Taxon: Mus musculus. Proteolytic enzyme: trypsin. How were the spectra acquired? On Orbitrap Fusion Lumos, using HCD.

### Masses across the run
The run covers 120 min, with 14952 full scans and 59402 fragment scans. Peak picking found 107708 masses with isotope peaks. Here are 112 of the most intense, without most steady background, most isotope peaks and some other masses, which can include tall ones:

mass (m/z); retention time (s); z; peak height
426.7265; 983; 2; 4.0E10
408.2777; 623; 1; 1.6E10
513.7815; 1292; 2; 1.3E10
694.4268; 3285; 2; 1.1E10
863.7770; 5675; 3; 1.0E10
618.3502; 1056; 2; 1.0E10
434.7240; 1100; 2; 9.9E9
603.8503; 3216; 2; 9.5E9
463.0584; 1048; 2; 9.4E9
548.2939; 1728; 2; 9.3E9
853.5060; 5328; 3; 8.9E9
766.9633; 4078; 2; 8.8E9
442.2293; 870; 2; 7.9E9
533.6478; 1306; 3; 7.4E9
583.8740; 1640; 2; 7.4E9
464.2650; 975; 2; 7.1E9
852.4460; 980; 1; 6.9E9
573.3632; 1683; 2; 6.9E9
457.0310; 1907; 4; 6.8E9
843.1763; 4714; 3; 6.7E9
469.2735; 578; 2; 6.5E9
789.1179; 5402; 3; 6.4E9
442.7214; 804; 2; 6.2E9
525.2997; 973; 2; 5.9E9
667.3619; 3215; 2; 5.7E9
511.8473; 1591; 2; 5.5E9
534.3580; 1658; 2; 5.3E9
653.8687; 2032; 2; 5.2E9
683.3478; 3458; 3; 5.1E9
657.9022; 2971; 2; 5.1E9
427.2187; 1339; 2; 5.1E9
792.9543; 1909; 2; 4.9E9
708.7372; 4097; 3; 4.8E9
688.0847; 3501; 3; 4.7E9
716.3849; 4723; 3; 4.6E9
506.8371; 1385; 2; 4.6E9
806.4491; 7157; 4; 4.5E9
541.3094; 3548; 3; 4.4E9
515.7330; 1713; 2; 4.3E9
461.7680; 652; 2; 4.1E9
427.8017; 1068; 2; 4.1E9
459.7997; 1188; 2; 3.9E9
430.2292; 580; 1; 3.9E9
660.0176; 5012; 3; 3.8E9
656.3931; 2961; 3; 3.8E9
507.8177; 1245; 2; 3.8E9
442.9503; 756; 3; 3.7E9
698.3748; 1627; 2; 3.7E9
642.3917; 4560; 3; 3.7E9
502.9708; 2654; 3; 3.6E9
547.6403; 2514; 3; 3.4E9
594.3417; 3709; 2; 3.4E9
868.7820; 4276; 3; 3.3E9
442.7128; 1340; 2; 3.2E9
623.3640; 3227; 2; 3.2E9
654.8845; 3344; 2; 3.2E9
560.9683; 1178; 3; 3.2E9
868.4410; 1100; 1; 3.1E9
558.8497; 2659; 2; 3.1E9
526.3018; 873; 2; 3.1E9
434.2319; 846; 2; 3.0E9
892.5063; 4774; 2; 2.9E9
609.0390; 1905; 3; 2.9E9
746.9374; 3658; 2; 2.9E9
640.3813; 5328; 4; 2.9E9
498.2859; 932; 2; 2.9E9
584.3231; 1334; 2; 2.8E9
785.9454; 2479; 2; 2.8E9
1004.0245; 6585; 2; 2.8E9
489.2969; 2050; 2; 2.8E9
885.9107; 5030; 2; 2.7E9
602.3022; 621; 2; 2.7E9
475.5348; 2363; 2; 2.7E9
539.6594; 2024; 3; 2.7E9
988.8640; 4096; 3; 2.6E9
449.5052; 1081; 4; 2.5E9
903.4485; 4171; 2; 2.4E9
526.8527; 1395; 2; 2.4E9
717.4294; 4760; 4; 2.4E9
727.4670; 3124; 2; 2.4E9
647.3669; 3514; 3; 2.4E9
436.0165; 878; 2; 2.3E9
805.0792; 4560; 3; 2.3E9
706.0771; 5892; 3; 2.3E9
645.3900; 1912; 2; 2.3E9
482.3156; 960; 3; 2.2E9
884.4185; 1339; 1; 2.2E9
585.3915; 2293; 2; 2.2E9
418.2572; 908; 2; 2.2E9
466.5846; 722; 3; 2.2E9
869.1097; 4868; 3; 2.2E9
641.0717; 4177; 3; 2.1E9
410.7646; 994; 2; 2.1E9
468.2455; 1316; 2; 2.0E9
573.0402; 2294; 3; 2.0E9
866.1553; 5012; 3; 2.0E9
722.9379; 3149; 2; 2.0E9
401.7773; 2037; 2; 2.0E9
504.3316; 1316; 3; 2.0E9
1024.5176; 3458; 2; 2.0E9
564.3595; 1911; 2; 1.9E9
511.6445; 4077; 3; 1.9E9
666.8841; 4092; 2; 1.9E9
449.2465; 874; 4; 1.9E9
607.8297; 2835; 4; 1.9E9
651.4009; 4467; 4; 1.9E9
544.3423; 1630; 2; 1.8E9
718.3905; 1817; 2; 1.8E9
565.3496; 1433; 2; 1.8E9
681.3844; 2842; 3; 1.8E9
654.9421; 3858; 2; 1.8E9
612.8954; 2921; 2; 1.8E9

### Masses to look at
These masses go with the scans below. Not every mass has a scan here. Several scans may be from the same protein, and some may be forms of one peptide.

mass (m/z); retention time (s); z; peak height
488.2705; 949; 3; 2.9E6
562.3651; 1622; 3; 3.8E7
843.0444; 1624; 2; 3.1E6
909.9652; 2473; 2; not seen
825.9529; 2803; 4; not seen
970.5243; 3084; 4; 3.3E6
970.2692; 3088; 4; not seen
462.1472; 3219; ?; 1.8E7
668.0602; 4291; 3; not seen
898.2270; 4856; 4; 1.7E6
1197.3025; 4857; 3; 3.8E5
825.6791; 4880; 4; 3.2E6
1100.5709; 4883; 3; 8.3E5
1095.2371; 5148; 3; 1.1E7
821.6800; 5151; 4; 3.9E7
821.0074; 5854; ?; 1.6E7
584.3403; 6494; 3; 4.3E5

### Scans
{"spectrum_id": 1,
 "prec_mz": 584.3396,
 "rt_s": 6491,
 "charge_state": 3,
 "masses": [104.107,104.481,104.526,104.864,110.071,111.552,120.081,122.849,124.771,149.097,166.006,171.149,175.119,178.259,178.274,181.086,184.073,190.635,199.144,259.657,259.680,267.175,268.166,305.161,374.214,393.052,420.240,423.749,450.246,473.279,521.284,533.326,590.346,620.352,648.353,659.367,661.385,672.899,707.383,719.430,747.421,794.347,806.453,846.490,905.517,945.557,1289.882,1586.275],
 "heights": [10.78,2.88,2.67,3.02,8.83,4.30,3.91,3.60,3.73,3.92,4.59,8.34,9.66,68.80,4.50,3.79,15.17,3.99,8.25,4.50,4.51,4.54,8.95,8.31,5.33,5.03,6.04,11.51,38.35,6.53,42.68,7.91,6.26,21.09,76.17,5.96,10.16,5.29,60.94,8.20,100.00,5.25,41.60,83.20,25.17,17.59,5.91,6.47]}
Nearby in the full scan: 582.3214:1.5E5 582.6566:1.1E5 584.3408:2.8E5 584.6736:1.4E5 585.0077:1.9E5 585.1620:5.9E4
Fragment assignments: 120.081: imm F, 171.149: VV-28 internal, 175.119: y1, 199.144: VV internal, 305.161: y2-17, 420.240: b1, 450.246: y4, 521.284: y5, 533.326: b2, 620.352: y6, 648.353: b3, 707.383: y7, 719.430: a4, 747.421: b4, 806.453: y8, 846.490: b5, 905.517: y9, 945.557: b6
Assignment: (tmtpro)-DLDVVVVSVAGAFR, almost certain
From: Atlastin-3 (Atl3, Q91YH5)

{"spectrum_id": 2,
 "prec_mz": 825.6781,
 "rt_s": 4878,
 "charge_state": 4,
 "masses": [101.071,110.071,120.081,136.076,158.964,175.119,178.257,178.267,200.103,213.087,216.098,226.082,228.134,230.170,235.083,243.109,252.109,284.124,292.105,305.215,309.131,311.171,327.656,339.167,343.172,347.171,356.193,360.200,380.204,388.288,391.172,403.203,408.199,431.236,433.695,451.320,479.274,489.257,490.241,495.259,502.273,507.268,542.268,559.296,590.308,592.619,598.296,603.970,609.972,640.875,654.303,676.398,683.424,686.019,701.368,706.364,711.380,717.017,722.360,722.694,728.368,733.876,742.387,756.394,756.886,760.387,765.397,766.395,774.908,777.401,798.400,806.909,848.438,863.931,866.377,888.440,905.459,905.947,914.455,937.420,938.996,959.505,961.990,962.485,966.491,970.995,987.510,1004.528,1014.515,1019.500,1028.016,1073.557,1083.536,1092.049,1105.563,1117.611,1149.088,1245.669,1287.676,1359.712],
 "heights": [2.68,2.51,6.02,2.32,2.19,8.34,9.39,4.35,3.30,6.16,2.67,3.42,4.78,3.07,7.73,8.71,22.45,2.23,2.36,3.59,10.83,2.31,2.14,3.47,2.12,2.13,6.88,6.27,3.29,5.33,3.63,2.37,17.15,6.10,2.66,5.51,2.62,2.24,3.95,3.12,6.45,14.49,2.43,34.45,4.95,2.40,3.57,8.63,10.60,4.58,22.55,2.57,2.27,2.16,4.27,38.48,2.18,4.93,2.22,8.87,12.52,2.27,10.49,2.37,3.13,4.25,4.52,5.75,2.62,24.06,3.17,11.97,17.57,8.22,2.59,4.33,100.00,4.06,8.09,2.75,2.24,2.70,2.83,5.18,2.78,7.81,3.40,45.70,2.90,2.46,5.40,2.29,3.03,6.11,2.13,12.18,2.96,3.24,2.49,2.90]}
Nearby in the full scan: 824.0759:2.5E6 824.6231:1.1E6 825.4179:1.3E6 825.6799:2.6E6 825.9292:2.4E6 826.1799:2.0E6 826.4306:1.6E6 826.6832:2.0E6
Fragment assignments: 101.071: imm Q, 110.071: imm H, 120.081: imm F, 175.119: y1, 200.103: GAA internal, 213.087: PD internal, 216.098: NT internal, 228.134: LN internal, 235.083: b2-17, 243.109: NQ internal, 252.109: b2, 284.124: PDA internal, 292.105: b3-17, 305.215: tag ion, 309.131: b3, 327.656: b6^2, 343.172: y3-17, 347.171: GAAF internal, 356.193: LNQ internal, 360.200: y3, 380.204: a4, 391.172: b4-17, 403.203: GVVM(ox) internal, 408.199: b4, 431.236: y4, 433.695: b8^2, 479.274: a5, 489.257: b5-18, 490.241: b5-17, 495.259: b11^3, 502.273: y5, 507.268: b5, 542.268: y6-17, 559.296: y6, 590.308: b6-64, 609.972: b14^3, 654.303: b6, 676.398: NK(tmtpro)E internal, 706.364: y7, 728.368: b17^3, 733.876: b11-17^2, 742.387: b11^2, 777.401: y8, 798.400: b12-17^2, 806.909: b12^2, 848.438: y9, 863.931: b13^2, 866.377: b8, 888.440: y10-17, 905.459: y10, 905.947: b14-17^2, 914.455: b14^2, 937.420: b9, 961.990: b15-18^2, 962.485: b15-17^2, 970.995: b15^2, 987.510: y11-17, 1004.528: y11, 1019.500: b16-17^2, 1028.016: b16^2, 1083.536: b17-17^2, 1092.049: b17^2, 1117.611: y12, 1245.669: y13, 1359.712: y14
Assignment: NHGVVM(ox)PDANK(tmtpro)ENTLNQLVGAAFGAAGQR, almost certain
From: Methylmalonate-semialdehyde/malonate-semialdehyde dehydrogenase [acylating], mitochondrial (Aldh6a1, Q9EQ20)

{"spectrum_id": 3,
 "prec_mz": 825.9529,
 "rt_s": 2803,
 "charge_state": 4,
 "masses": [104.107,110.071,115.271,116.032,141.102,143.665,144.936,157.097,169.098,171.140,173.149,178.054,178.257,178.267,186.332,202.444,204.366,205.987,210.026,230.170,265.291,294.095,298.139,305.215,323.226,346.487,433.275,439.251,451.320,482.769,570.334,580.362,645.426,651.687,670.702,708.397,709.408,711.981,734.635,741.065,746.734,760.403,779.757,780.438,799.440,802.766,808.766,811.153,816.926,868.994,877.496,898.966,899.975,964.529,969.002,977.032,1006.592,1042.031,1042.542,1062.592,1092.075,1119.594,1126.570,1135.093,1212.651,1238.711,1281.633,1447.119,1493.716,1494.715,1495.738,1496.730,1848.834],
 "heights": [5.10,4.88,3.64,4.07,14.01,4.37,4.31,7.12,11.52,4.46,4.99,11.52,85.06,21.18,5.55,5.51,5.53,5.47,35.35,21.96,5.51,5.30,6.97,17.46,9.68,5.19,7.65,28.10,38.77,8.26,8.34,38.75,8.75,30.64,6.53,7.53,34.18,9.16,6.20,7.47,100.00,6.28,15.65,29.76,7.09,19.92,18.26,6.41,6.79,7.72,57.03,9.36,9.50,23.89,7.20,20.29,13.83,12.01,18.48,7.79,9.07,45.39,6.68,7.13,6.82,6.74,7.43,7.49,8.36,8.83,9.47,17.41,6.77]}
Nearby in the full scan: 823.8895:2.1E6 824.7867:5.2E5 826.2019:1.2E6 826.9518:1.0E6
Fragment assignments: 141.102: PA-28 internal, 157.097: GV internal, 169.098: PA internal, 298.139: PAE internal, 305.215: tag ion, 439.251: y5^2, 451.320: y1, 482.769: y6^2, 580.362: y2, 651.687: b13^3, 670.702: b14^3, 708.397: b15^3, 709.408: y3, 746.734: b16^3, 779.757: b17^3, 780.438: y4, 808.766: b18^3, 868.994: b11^2, 877.496: y5, 964.529: y6, 977.032: b13^2, 1119.594: b16^2, 1212.651: b18^2
Assignment: (tmtpro)-GSGREEEK(tmtpro)GVVTN(deam)GLDVSPAEEK(tmtpro), highly likely
From: Neurofilament medium polypeptide (Nefm, P08553)

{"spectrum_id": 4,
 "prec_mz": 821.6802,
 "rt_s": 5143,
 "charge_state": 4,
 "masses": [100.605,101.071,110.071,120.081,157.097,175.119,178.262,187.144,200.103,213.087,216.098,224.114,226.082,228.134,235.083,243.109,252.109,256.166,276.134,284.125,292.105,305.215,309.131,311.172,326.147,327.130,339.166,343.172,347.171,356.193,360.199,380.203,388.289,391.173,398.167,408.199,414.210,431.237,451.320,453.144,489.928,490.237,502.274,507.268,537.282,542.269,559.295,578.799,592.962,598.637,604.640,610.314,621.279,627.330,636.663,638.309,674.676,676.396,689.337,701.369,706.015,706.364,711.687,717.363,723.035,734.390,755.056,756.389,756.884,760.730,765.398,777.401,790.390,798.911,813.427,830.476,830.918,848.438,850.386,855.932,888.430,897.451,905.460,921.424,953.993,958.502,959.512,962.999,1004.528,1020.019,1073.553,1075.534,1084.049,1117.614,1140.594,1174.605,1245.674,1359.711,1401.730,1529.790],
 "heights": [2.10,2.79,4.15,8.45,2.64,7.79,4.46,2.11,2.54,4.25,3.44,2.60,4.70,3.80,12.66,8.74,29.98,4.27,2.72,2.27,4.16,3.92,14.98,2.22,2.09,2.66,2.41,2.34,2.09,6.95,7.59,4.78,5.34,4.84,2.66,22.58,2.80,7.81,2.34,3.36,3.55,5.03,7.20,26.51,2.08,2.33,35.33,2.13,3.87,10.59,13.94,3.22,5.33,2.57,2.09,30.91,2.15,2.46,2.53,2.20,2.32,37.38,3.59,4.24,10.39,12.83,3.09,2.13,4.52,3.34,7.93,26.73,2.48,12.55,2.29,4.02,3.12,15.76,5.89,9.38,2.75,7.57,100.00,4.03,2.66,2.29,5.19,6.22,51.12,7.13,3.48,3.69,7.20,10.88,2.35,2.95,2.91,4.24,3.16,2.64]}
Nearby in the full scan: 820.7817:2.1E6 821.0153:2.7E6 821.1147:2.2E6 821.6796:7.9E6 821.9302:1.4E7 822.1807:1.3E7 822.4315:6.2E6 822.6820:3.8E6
Compared with scan 2, the neutral mass is about 15.99 Da lighter. Shared peaks include that scan's y7, y8, y9, y10, y11, y12, y13 and y14. Shifted by that mass, divided by the ion's charge: that scan's b6 to 638.309, b8 to 850.386, b9 to 921.424, b11^2 to 734.390, b11^3 to 489.928.
Fragment assignments: 101.071: imm Q, 110.071: imm H, 120.081: imm F, 157.097: GV internal, 175.119: y1, 200.103: GAA internal, 213.087: PD internal, 216.098: NT internal, 224.114: a2, 228.134: LN internal, 235.083: b2-17, 243.109: NQ internal, 252.109: b2, 256.166: GVV internal, 276.134: AFG internal, 284.125: PDA internal, 292.105: b3-17, 305.215: tag ion, 309.131: b3, 343.172: y3-17, 347.171: GAAF internal, 356.193: LNQ internal, 360.199: y3, 380.203: a4, 391.173: b4-17, 398.167: PDAN internal, 408.199: b4, 414.210: y4-17, 431.237: y4, 489.928: b11^3, 490.237: b5-17, 502.274: y5, 507.268: b5, 542.269: y6-17, 559.295: y6, 604.640: b14^3, 610.314: a6, 621.279: b6-17, 638.309: b6, 676.396: NK(tmtpro)E internal, 689.337: y7-17, 706.364: y7, 723.035: b17^3, 734.390: b11^2, 760.730: b18^3, 777.401: y8, 790.390: b12-17^2, 798.911: b12^2, 830.476: PDANK(tmtpro) internal, 848.438: y9, 850.386: b8, 855.932: b13^2, 888.430: y10-17, 897.451: b14-18^2, 905.460: y10, 921.424: b9, 953.993: b15-18^2, 959.512: y25^3, 962.999: b15^2, 1004.528: y11, 1020.019: b16^2, 1075.534: b17-17^2, 1084.049: b17^2, 1117.614: y12, 1140.594: b18^2, 1245.674: y13, 1359.711: y14
Assignment: NHGVVMPDANK(tmtpro)ENTLNQLVGAAFGAAGQR, almost certain
From: Methylmalonate-semialdehyde/malonate-semialdehyde dehydrogenase [acylating], mitochondrial (Aldh6a1, Q9EQ20)

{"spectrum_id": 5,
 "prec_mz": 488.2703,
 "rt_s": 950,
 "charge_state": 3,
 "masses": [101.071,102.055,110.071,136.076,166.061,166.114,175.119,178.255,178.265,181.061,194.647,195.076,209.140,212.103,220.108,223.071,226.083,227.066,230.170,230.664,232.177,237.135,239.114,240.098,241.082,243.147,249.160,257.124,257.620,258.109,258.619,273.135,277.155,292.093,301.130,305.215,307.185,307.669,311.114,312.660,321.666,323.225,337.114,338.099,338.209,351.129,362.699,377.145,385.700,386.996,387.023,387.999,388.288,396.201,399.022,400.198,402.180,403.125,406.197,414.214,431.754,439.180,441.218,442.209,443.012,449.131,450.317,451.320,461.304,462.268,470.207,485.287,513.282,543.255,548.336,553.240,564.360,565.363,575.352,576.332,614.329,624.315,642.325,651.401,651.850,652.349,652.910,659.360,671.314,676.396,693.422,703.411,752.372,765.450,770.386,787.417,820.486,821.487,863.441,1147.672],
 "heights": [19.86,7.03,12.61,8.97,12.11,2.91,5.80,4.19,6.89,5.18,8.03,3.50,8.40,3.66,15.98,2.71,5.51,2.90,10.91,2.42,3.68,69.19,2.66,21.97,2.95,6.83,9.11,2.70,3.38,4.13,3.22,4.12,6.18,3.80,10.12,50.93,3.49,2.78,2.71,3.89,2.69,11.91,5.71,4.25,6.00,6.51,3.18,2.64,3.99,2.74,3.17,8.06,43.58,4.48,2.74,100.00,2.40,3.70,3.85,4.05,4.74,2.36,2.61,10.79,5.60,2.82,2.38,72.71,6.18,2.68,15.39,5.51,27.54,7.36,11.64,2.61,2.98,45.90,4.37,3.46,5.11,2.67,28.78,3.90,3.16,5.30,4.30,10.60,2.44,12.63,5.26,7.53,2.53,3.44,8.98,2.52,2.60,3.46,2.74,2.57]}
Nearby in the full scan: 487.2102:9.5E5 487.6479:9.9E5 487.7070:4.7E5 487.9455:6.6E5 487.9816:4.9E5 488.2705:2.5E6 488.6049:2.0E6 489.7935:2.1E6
Fragment assignments: 101.071: imm Q, 102.055: imm E, 110.071: imm H, 136.076: imm Y, 209.140: a2, 237.135: b2, 240.098: EQ-18 internal, 249.160: YL-28 internal, 257.124: QQ internal, 258.109: EQ internal, 273.135: HY-28 internal, 277.155: YL internal, 301.130: HY internal, 305.215: tag ion, 312.660: b5-18^2, 321.666: b5^2, 400.198: b3, 406.197: YLE internal, 414.214: HYL internal, 451.320: y1, 485.287: a4, 513.282: b4, 543.255: HYLE internal, 548.336: y2-17, 565.363: y2, 614.329: a5, 624.315: b5-18, 642.325: b5, 676.396: y3-17, 693.422: y3, 752.372: b6-18, 770.386: b6, 821.487: y4
Assignment: VHYLEQQNK(tmtpro), almost certain
From: Neurofilament medium polypeptide (Nefm, P08553)

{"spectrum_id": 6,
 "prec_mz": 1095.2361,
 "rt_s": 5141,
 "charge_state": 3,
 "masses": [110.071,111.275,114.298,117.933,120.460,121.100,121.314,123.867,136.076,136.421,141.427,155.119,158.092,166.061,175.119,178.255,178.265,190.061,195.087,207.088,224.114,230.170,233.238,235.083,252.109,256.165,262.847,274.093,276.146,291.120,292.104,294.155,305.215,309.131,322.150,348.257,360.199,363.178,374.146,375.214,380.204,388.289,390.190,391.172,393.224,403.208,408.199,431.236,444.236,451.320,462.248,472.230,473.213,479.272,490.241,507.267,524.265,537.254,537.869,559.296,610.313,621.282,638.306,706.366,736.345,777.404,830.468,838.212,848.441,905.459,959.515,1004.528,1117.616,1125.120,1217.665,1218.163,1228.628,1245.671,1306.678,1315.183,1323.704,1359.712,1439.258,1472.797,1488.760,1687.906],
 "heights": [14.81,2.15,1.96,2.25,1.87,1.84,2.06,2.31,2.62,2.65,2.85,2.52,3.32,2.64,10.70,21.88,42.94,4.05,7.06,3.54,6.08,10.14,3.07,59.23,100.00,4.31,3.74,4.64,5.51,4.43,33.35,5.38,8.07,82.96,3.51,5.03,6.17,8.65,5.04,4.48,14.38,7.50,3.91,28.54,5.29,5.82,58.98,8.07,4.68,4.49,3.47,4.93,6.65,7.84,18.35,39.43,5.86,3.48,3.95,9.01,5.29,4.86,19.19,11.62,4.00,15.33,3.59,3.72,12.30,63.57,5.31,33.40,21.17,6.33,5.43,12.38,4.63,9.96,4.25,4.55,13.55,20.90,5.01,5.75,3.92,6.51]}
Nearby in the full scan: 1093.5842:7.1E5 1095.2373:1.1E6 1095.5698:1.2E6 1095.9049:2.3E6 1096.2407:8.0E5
The same neutral mass as scan 4, at another charge and at about the same time. Shared peaks include scan 4's y7, y8, y9, y10, y11, y12, y13 and y14.
Fragment assignments: 110.071: imm H, 158.092: y1-17, 175.119: y1, 195.087: HG internal, 224.114: a2, 235.083: b2-17, 252.109: b2, 256.165: GVV internal, 291.120: b3-18, 292.104: b3-17, 294.155: HGV internal, 305.215: tag ion, 309.131: b3, 360.199: y3, 380.204: a4, 390.190: b4-18, 391.172: b4-17, 393.224: HGVV internal, 408.199: b4, 431.236: y4, 479.272: a5, 490.241: b5-17, 507.267: b5, 559.296: y6, 610.313: a6, 621.282: b6-17, 638.306: b6, 706.366: y7, 777.404: y8, 830.468: PDANK(tmtpro) internal, 848.441: y9, 905.459: y10, 959.515: PDANK(tmtpro)E internal, 1004.528: y11, 1117.616: y12, 1125.120: y19^2, 1217.665: y21^2, 1218.163: y21^2 isotope, 1245.671: y13, 1315.183: y23-17^2, 1323.704: y23^2, 1359.712: y14, 1472.797: y15
Assignment: NHGVVMPDANK(tmtpro)ENTLNQLVGAAFGAAGQR, almost certain
From: Methylmalonate-semialdehyde/malonate-semialdehyde dehydrogenase [acylating], mitochondrial (Aldh6a1, Q9EQ20)

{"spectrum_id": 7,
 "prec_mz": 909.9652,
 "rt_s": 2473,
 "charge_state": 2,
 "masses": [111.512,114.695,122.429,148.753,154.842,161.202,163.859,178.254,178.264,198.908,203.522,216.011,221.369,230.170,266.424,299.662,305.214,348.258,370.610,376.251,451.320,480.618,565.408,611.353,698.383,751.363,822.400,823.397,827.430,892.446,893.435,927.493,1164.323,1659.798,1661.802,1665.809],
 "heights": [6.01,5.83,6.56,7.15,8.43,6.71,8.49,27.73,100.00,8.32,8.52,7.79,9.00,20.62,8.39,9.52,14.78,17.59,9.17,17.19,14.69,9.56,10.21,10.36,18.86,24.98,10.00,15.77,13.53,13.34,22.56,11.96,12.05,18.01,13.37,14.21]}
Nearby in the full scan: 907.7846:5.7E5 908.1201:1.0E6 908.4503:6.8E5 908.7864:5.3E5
Fragment assignments: 305.214: tag ion, 348.258: a1, 376.251: b1, 451.320: y1, 611.353: y2, 698.383: y3, 751.363: b4, 822.400: b5, 827.430: y4, 893.435: b6
Assignment: (tmtpro)-AEMDAAVESC(cam)K(tmtpro), almost certain
From: Methylmalonate-semialdehyde/malonate-semialdehyde dehydrogenase [acylating], mitochondrial (Aldh6a1, Q9EQ20)

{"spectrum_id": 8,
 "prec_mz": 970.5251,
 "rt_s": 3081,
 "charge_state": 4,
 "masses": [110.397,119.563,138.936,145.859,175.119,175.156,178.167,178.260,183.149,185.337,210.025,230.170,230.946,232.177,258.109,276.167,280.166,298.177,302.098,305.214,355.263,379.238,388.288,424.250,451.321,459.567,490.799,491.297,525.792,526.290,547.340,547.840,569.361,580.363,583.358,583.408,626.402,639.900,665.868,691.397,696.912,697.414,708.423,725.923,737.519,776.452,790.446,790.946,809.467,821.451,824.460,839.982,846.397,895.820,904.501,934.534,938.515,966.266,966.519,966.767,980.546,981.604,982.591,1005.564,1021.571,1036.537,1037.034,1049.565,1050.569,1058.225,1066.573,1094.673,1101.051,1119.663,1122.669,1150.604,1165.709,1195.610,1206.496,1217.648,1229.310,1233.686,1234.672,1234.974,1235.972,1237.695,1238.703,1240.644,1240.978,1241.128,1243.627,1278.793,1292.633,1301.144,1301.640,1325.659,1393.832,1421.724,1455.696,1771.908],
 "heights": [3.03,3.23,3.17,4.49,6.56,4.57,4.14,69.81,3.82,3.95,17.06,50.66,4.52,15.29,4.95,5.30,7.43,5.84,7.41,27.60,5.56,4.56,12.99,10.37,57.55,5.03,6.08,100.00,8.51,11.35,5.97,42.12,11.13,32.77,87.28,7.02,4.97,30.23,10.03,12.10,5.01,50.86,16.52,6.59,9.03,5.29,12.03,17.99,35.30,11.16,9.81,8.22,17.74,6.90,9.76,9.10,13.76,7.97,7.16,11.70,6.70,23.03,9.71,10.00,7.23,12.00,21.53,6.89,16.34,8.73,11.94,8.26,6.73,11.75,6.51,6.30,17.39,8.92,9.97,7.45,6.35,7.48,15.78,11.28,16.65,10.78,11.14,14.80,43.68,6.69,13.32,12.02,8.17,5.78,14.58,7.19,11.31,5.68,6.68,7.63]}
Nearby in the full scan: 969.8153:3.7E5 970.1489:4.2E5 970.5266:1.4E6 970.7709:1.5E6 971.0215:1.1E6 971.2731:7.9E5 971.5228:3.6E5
Fragment assignments: 258.109: EQ internal, 302.098: N(deam)GE internal, 305.214: tag ion, 451.321: y1, 491.297: b3^2, 547.840: b4^2, 580.363: y2, 583.358: b5^2, 639.900: b6^2, 691.397: y3-17, 697.414: b7^2, 708.423: y3, 725.923: b8^2, 737.519: b1, 790.446: b9^2, 790.946: b9^2 isotope, 809.467: y4, 839.982: b10^2, 904.501: b11^2, 938.515: y5, 966.266: precursor-17^4, 966.519: precursor-17^4 isotope, 966.767: precursor-17^4 2nd isotope, 1036.537: y12^2, 1037.034: y12^2 isotope, 1066.573: y6, 1094.673: b4, 1101.051: y13^2, 1165.709: b5, 1195.610: y7, 1243.627: y16^2, 1278.793: b6, 1292.633: y17-17^2, 1301.144: y17^2, 1301.640: y17^2 isotope, 1393.832: b7
Assignment: (tmtpro)-K(tmtpro)EDIAIN(deam)GEVEGK(tmtpro)EEEEQETQEK(tmtpro), highly likely
From: Neurofilament medium polypeptide (Nefm, P08553)

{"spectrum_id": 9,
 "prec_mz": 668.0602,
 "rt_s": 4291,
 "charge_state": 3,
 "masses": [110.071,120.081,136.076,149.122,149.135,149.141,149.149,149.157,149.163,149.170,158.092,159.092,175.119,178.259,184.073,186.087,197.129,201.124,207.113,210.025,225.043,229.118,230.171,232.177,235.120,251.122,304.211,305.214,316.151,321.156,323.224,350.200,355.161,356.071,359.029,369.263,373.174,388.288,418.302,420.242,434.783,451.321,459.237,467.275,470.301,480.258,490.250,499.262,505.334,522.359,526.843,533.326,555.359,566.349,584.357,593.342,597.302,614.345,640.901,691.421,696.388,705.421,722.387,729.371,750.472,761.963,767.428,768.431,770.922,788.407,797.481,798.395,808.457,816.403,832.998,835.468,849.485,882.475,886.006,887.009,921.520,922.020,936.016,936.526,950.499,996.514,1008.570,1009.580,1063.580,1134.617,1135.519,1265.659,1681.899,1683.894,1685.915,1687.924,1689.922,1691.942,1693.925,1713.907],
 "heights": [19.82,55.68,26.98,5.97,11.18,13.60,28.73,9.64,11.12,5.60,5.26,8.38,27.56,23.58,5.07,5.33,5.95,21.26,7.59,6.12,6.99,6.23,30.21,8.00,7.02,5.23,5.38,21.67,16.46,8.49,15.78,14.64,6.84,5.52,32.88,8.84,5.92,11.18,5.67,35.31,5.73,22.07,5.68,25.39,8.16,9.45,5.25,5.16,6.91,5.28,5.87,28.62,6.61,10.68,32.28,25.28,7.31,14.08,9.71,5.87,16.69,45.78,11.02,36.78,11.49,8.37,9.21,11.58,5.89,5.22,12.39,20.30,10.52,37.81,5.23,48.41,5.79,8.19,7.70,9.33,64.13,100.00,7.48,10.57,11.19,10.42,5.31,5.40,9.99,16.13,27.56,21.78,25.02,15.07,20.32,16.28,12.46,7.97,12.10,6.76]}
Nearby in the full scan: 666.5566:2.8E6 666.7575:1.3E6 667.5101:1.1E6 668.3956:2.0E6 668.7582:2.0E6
Fragment assignments: 136.076: imm Y, 158.092: y1-17, 175.119: y1, 305.214: tag ion, 321.156: y2-17, 369.263: b1^2, 434.783: b2^2, 470.301: b3^2, 480.258: y4, 526.843: b4^2, 584.357: b5^2, 593.342: y5, 640.901: b6^2, 705.421: b7^2, 722.387: y6, 761.963: b8^2, 797.481: b9^2, 832.998: b10^2, 835.468: y7, 950.499: y8, 1063.580: y9, 1134.617: y10, 1265.659: y11
Assignment: (tmtpro)-K(tmtpro)MALDIEIAAYR, almost certain
From: Neurofilament medium polypeptide (Nefm, P08553) (or a close relative)

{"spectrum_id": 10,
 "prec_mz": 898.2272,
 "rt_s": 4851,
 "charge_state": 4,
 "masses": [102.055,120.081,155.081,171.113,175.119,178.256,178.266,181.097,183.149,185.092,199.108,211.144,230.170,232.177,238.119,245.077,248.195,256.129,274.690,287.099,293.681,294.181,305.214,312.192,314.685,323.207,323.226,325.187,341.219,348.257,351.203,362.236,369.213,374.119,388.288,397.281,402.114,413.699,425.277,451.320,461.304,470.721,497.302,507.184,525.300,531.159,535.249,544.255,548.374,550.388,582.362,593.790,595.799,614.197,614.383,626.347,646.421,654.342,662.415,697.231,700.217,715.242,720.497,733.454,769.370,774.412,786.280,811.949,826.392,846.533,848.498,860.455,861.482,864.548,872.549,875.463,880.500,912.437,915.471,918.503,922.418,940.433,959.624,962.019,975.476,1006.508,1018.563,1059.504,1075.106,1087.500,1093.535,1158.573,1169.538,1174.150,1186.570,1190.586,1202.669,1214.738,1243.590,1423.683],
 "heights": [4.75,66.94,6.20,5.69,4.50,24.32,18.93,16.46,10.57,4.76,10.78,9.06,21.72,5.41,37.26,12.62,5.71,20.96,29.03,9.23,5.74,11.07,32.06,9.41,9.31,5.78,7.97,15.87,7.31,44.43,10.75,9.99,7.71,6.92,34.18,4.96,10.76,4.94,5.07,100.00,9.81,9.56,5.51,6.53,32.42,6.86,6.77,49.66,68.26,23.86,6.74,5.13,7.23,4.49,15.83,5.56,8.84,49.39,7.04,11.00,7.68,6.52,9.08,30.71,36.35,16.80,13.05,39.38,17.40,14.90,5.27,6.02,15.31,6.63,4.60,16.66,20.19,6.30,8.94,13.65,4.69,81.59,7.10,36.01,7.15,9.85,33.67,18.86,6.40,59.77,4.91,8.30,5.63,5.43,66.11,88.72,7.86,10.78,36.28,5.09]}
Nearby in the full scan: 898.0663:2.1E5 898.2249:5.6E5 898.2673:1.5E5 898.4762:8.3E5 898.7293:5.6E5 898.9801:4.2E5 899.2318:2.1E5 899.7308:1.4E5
Fragment assignments: 102.055: imm E, 120.081: imm F, 155.081: GP internal, 171.113: PT-28 internal, 181.097: PT-18 internal, 185.092: PS internal, 199.108: PT internal, 238.119: GPT-18 internal, 245.077: EN(deam) internal, 256.129: GPT internal, 287.099: N(deam)GN internal, 294.181: PTI-18 internal, 305.214: tag ion, 312.192: PTI internal, 362.236: b1, 369.213: GPTI internal, 425.277: PTII internal, 451.320: y1, 497.302: a2, 525.300: b2, 595.799: y7^2, 614.383: y2, 626.347: a3, 646.421: NVK(tmtpro) internal, 654.342: b3, 733.454: SNVK(tmtpro) internal, 769.370: b4, 774.412: y3, 811.949: y8^2, 826.392: b5, 861.482: y9^2, 875.463: y4, 912.437: a6, 918.503: y10^2, 922.418: b6-18, 940.433: b6, 962.019: y11^2, 1006.508: y5, 1018.563: y12^2, 1059.504: a7, 1075.106: y13^2, 1087.500: b7, 1093.535: y6, 1158.573: a8, 1169.538: b8-17, 1174.150: y15^2, 1186.570: b8, 1190.586: y7, 1202.669: y16^2, 1243.590: b9, 1423.683: b11-18
Assignment: (tmtpro)-GYEN(deam)GNFVGPTIISNVK(tmtpro)PSMTC(cam)YK(tmtpro), almost certain
From: Methylmalonate-semialdehyde/malonate-semialdehyde dehydrogenase [acylating], mitochondrial (Aldh6a1, Q9EQ20)

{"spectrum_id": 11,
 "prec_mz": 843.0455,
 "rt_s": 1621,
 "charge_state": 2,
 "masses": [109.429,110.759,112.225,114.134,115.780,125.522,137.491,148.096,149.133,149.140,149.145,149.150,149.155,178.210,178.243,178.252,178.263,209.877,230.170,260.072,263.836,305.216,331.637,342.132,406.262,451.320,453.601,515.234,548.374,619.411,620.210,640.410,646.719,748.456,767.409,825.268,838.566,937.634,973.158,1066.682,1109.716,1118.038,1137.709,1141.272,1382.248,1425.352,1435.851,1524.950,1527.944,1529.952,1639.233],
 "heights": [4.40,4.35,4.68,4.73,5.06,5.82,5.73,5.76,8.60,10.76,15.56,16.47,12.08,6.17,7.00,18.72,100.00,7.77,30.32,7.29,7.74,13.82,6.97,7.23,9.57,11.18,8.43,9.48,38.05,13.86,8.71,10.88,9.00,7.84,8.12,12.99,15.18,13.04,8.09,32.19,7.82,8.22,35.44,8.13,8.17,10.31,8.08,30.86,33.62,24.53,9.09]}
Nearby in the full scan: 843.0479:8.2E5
Fragment assignments: 305.216: tag ion, 406.262: b1, 451.320: y1, 548.374: y2, 619.411: y3, 640.410: y6^2, 748.456: y4, 838.566: b2, 937.634: b3, 1066.682: b4, 1109.716: a5, 1137.709: b5
Assignment: (tmtpro)-TK(tmtpro)VEAPK(tmtpro), almost certain
From: Neurofilament medium polypeptide (Nefm, P08553)

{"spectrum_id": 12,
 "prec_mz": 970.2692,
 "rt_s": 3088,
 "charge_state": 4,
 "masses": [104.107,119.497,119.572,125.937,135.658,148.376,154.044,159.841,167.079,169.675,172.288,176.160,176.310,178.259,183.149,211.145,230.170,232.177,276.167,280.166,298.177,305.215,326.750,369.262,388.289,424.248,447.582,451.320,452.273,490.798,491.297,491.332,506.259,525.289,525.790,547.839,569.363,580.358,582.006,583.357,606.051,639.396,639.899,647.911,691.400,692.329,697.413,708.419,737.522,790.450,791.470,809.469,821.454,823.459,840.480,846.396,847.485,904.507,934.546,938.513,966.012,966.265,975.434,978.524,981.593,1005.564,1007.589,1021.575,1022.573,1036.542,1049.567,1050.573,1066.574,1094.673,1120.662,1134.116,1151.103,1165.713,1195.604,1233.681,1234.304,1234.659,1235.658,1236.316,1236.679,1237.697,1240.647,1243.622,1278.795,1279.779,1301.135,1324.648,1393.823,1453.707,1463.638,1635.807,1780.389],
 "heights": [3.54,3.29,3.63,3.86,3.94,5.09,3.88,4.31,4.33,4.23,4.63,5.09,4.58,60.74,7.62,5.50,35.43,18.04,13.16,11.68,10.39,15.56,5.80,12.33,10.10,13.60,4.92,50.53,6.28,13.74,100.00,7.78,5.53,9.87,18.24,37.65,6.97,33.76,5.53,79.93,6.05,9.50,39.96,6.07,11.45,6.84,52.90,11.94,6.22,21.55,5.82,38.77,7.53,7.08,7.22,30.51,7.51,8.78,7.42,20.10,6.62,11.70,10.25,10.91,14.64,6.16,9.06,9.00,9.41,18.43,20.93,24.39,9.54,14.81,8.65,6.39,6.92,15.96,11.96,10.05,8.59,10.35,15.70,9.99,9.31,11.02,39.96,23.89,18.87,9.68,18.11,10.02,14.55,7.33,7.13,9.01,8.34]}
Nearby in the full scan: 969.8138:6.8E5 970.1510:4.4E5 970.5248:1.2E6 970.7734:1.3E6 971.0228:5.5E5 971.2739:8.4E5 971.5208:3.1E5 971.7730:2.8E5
Relative to scan 8, the neutral mass is about 1.02 Da lighter. The peaks in common include that scan's y2, y3, y4, y5, y6, y7, y12^2 and y16^2.
Fragment assignments: 305.215: tag ion, 369.262: b1^2, 451.320: y1, 491.297: b3^2, 547.839: b4^2, 580.358: y2, 583.357: b5^2, 639.899: b6^2, 691.400: y3-17, 708.419: y3, 737.522: b1, 791.470: y4-18, 809.469: y4, 938.513: y5, 966.012: precursor-17^4, 966.265: precursor-17^4 isotope, 981.593: b3, 1036.542: y12^2, 1066.574: y6, 1094.673: b4, 1165.713: b5, 1195.604: y7, 1243.622: y16^2, 1278.795: b6, 1324.648: y8, 1453.707: y9
Assignment: (tmtpro)-K(tmtpro)EDIAINGEVEGK(tmtpro)EEEEQETQEK(tmtpro), almost certain
From: Neurofilament medium polypeptide (Nefm, P08553)

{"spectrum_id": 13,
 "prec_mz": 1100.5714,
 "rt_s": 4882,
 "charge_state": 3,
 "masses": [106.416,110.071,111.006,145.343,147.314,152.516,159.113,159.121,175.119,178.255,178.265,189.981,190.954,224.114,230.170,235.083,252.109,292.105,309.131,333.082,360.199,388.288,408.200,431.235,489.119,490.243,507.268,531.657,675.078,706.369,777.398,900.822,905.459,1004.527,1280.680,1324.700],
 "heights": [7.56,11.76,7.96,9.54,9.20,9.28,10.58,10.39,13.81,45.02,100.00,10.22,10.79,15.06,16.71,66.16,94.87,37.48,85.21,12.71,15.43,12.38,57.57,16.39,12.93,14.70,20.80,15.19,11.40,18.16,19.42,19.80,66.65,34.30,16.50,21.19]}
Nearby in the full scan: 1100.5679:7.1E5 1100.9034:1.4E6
The same neutral mass as scan 2, at another charge and at about the same time. The peaks in common include scan 2's b5, y1, y3, y4, y7, y8, y10 and y11.
Fragment assignments: 110.071: imm H, 175.119: y1, 224.114: a2, 235.083: b2-17, 252.109: b2, 292.105: b3-17, 309.131: b3, 360.199: y3, 408.200: b4, 431.235: y4, 490.243: b5-17, 507.268: b5, 706.369: y7, 777.398: y8, 905.459: y10, 1004.527: y11
Assignment: NHGVVM(ox)PDANK(tmtpro)ENTLNQLVGAAFGAAGQR, highly likely; or NHGVVMP(ox)DANK(tmtpro)ENTLNQLVGAAFGAAGQR, less likely
Same sequence; the site is what is uncertain.
From: Methylmalonate-semialdehyde/malonate-semialdehyde dehydrogenase [acylating], mitochondrial (Aldh6a1, Q9EQ20)

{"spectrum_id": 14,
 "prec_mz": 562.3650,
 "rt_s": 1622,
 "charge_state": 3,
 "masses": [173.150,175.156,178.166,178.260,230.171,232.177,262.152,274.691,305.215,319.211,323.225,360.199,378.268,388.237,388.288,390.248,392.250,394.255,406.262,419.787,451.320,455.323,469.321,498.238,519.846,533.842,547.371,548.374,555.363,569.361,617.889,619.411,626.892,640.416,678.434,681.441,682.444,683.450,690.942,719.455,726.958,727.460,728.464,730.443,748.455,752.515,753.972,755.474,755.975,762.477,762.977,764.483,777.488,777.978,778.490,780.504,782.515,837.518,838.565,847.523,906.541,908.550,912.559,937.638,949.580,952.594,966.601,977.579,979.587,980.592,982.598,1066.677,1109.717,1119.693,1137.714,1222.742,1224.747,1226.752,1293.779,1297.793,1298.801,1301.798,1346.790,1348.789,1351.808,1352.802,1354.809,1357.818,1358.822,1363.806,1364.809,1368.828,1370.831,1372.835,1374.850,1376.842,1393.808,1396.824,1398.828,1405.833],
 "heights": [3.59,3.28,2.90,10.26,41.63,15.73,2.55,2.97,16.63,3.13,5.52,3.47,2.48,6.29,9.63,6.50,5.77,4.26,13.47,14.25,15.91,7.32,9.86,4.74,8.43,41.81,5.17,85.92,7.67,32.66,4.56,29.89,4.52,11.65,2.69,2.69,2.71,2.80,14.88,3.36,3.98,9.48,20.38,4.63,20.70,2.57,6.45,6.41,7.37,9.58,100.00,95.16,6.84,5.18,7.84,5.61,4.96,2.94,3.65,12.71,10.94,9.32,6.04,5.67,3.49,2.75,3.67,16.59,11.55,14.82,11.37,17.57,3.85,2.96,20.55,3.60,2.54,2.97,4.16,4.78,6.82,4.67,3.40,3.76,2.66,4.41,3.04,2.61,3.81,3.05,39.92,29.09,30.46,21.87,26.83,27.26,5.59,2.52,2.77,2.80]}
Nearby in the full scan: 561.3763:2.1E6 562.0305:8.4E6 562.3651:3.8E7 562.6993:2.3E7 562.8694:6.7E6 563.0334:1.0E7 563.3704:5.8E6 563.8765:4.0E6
Same neutral mass as scan 11, in a different charge state and at about the same time. Shared peaks include scan 11's b3, b4, b5, y1, y2, y3, y4 and y6^2.
Fragment assignments: 274.691: y2^2, 305.215: tag ion, 378.268: a1, 406.262: b1, 419.787: b2^2, 451.320: y1, 469.321: b3^2, 533.842: b4^2, 548.374: y2, 569.361: b5^2, 617.889: b6^2, 619.411: y3, 640.416: y6^2, 730.443: y4-18, 748.455: y4, 838.565: b2, 847.523: y5, 937.638: b3, 1066.677: b4, 1109.717: a5, 1137.714: b5
Assignment: (tmtpro)-TK(tmtpro)VEAPK(tmtpro), almost certain
From: Neurofilament medium polypeptide (Nefm, P08553)

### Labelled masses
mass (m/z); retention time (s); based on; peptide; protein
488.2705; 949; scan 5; VHYLEQQNK(tmtpro); Nefm
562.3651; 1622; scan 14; (tmtpro)-TK(tmtpro)VEAPK(tmtpro); Nefm
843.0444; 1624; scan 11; (tmtpro)-TK(tmtpro)VEAPK(tmtpro); Nefm
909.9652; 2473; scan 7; (tmtpro)-AEMDAAVESC(cam)K(tmtpro); Aldh6a1
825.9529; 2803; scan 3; (tmtpro)-GSGREEEK(tmtpro)GVVTN(deam)GLDVSPAEEK(tmtpro); Nefm
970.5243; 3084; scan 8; (tmtpro)-K(tmtpro)EDIAIN(deam)GEVEGK(tmtpro)EEEEQETQEK(tmtpro); Nefm
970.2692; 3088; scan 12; (tmtpro)-K(tmtpro)EDIAINGEVEGK(tmtpro)EEEEQETQEK(tmtpro); Nefm
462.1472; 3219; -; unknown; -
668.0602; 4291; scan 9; (tmtpro)-K(tmtpro)MALDIEIAAYR; Nefm (or a close relative)
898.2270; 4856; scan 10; (tmtpro)-GYEN(deam)GNFVGPTIISNVK(tmtpro)PSMTC(cam)YK(tmtpro); Aldh6a1
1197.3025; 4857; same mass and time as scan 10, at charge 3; (tmtpro)-GYEN(deam)GNFVGPTIISNVK(tmtpro)PSMTC(cam)YK(tmtpro); Aldh6a1
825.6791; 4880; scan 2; NHGVVM(ox)PDANK(tmtpro)ENTLNQLVGAAFGAAGQR; Aldh6a1
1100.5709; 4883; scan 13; NHGVVM(ox)PDANK(tmtpro)ENTLNQLVGAAFGAAGQR (site uncertain); Aldh6a1
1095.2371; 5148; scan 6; NHGVVMPDANK(tmtpro)ENTLNQLVGAAFGAAGQR; Aldh6a1
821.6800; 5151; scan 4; NHGVVMPDANK(tmtpro)ENTLNQLVGAAFGAAGQR; Aldh6a1
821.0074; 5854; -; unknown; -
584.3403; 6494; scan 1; (tmtpro)-DLDVVVVSVAGAFR; Atl3

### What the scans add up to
- Scans 2, 4, 6, 7, 10 and 13: 3 peptides of Methylmalonate-semialdehyde/malonate-semialdehyde dehydrogenase [acylating], mitochondrial (Aldh6a1, Q9EQ20). These scans cover residues 77-87, 288-316 and 392-415 of its 535 residues.
- Scans 3, 5, 8, 9, 11, 12 and 14: 5 peptides of Neurofilament medium polypeptide (Nefm, P08553). These scans cover residues 117-125, 389-400, 438-444 and 729-774 of its 848 residues. 1 of the peptides could also come from a close relative.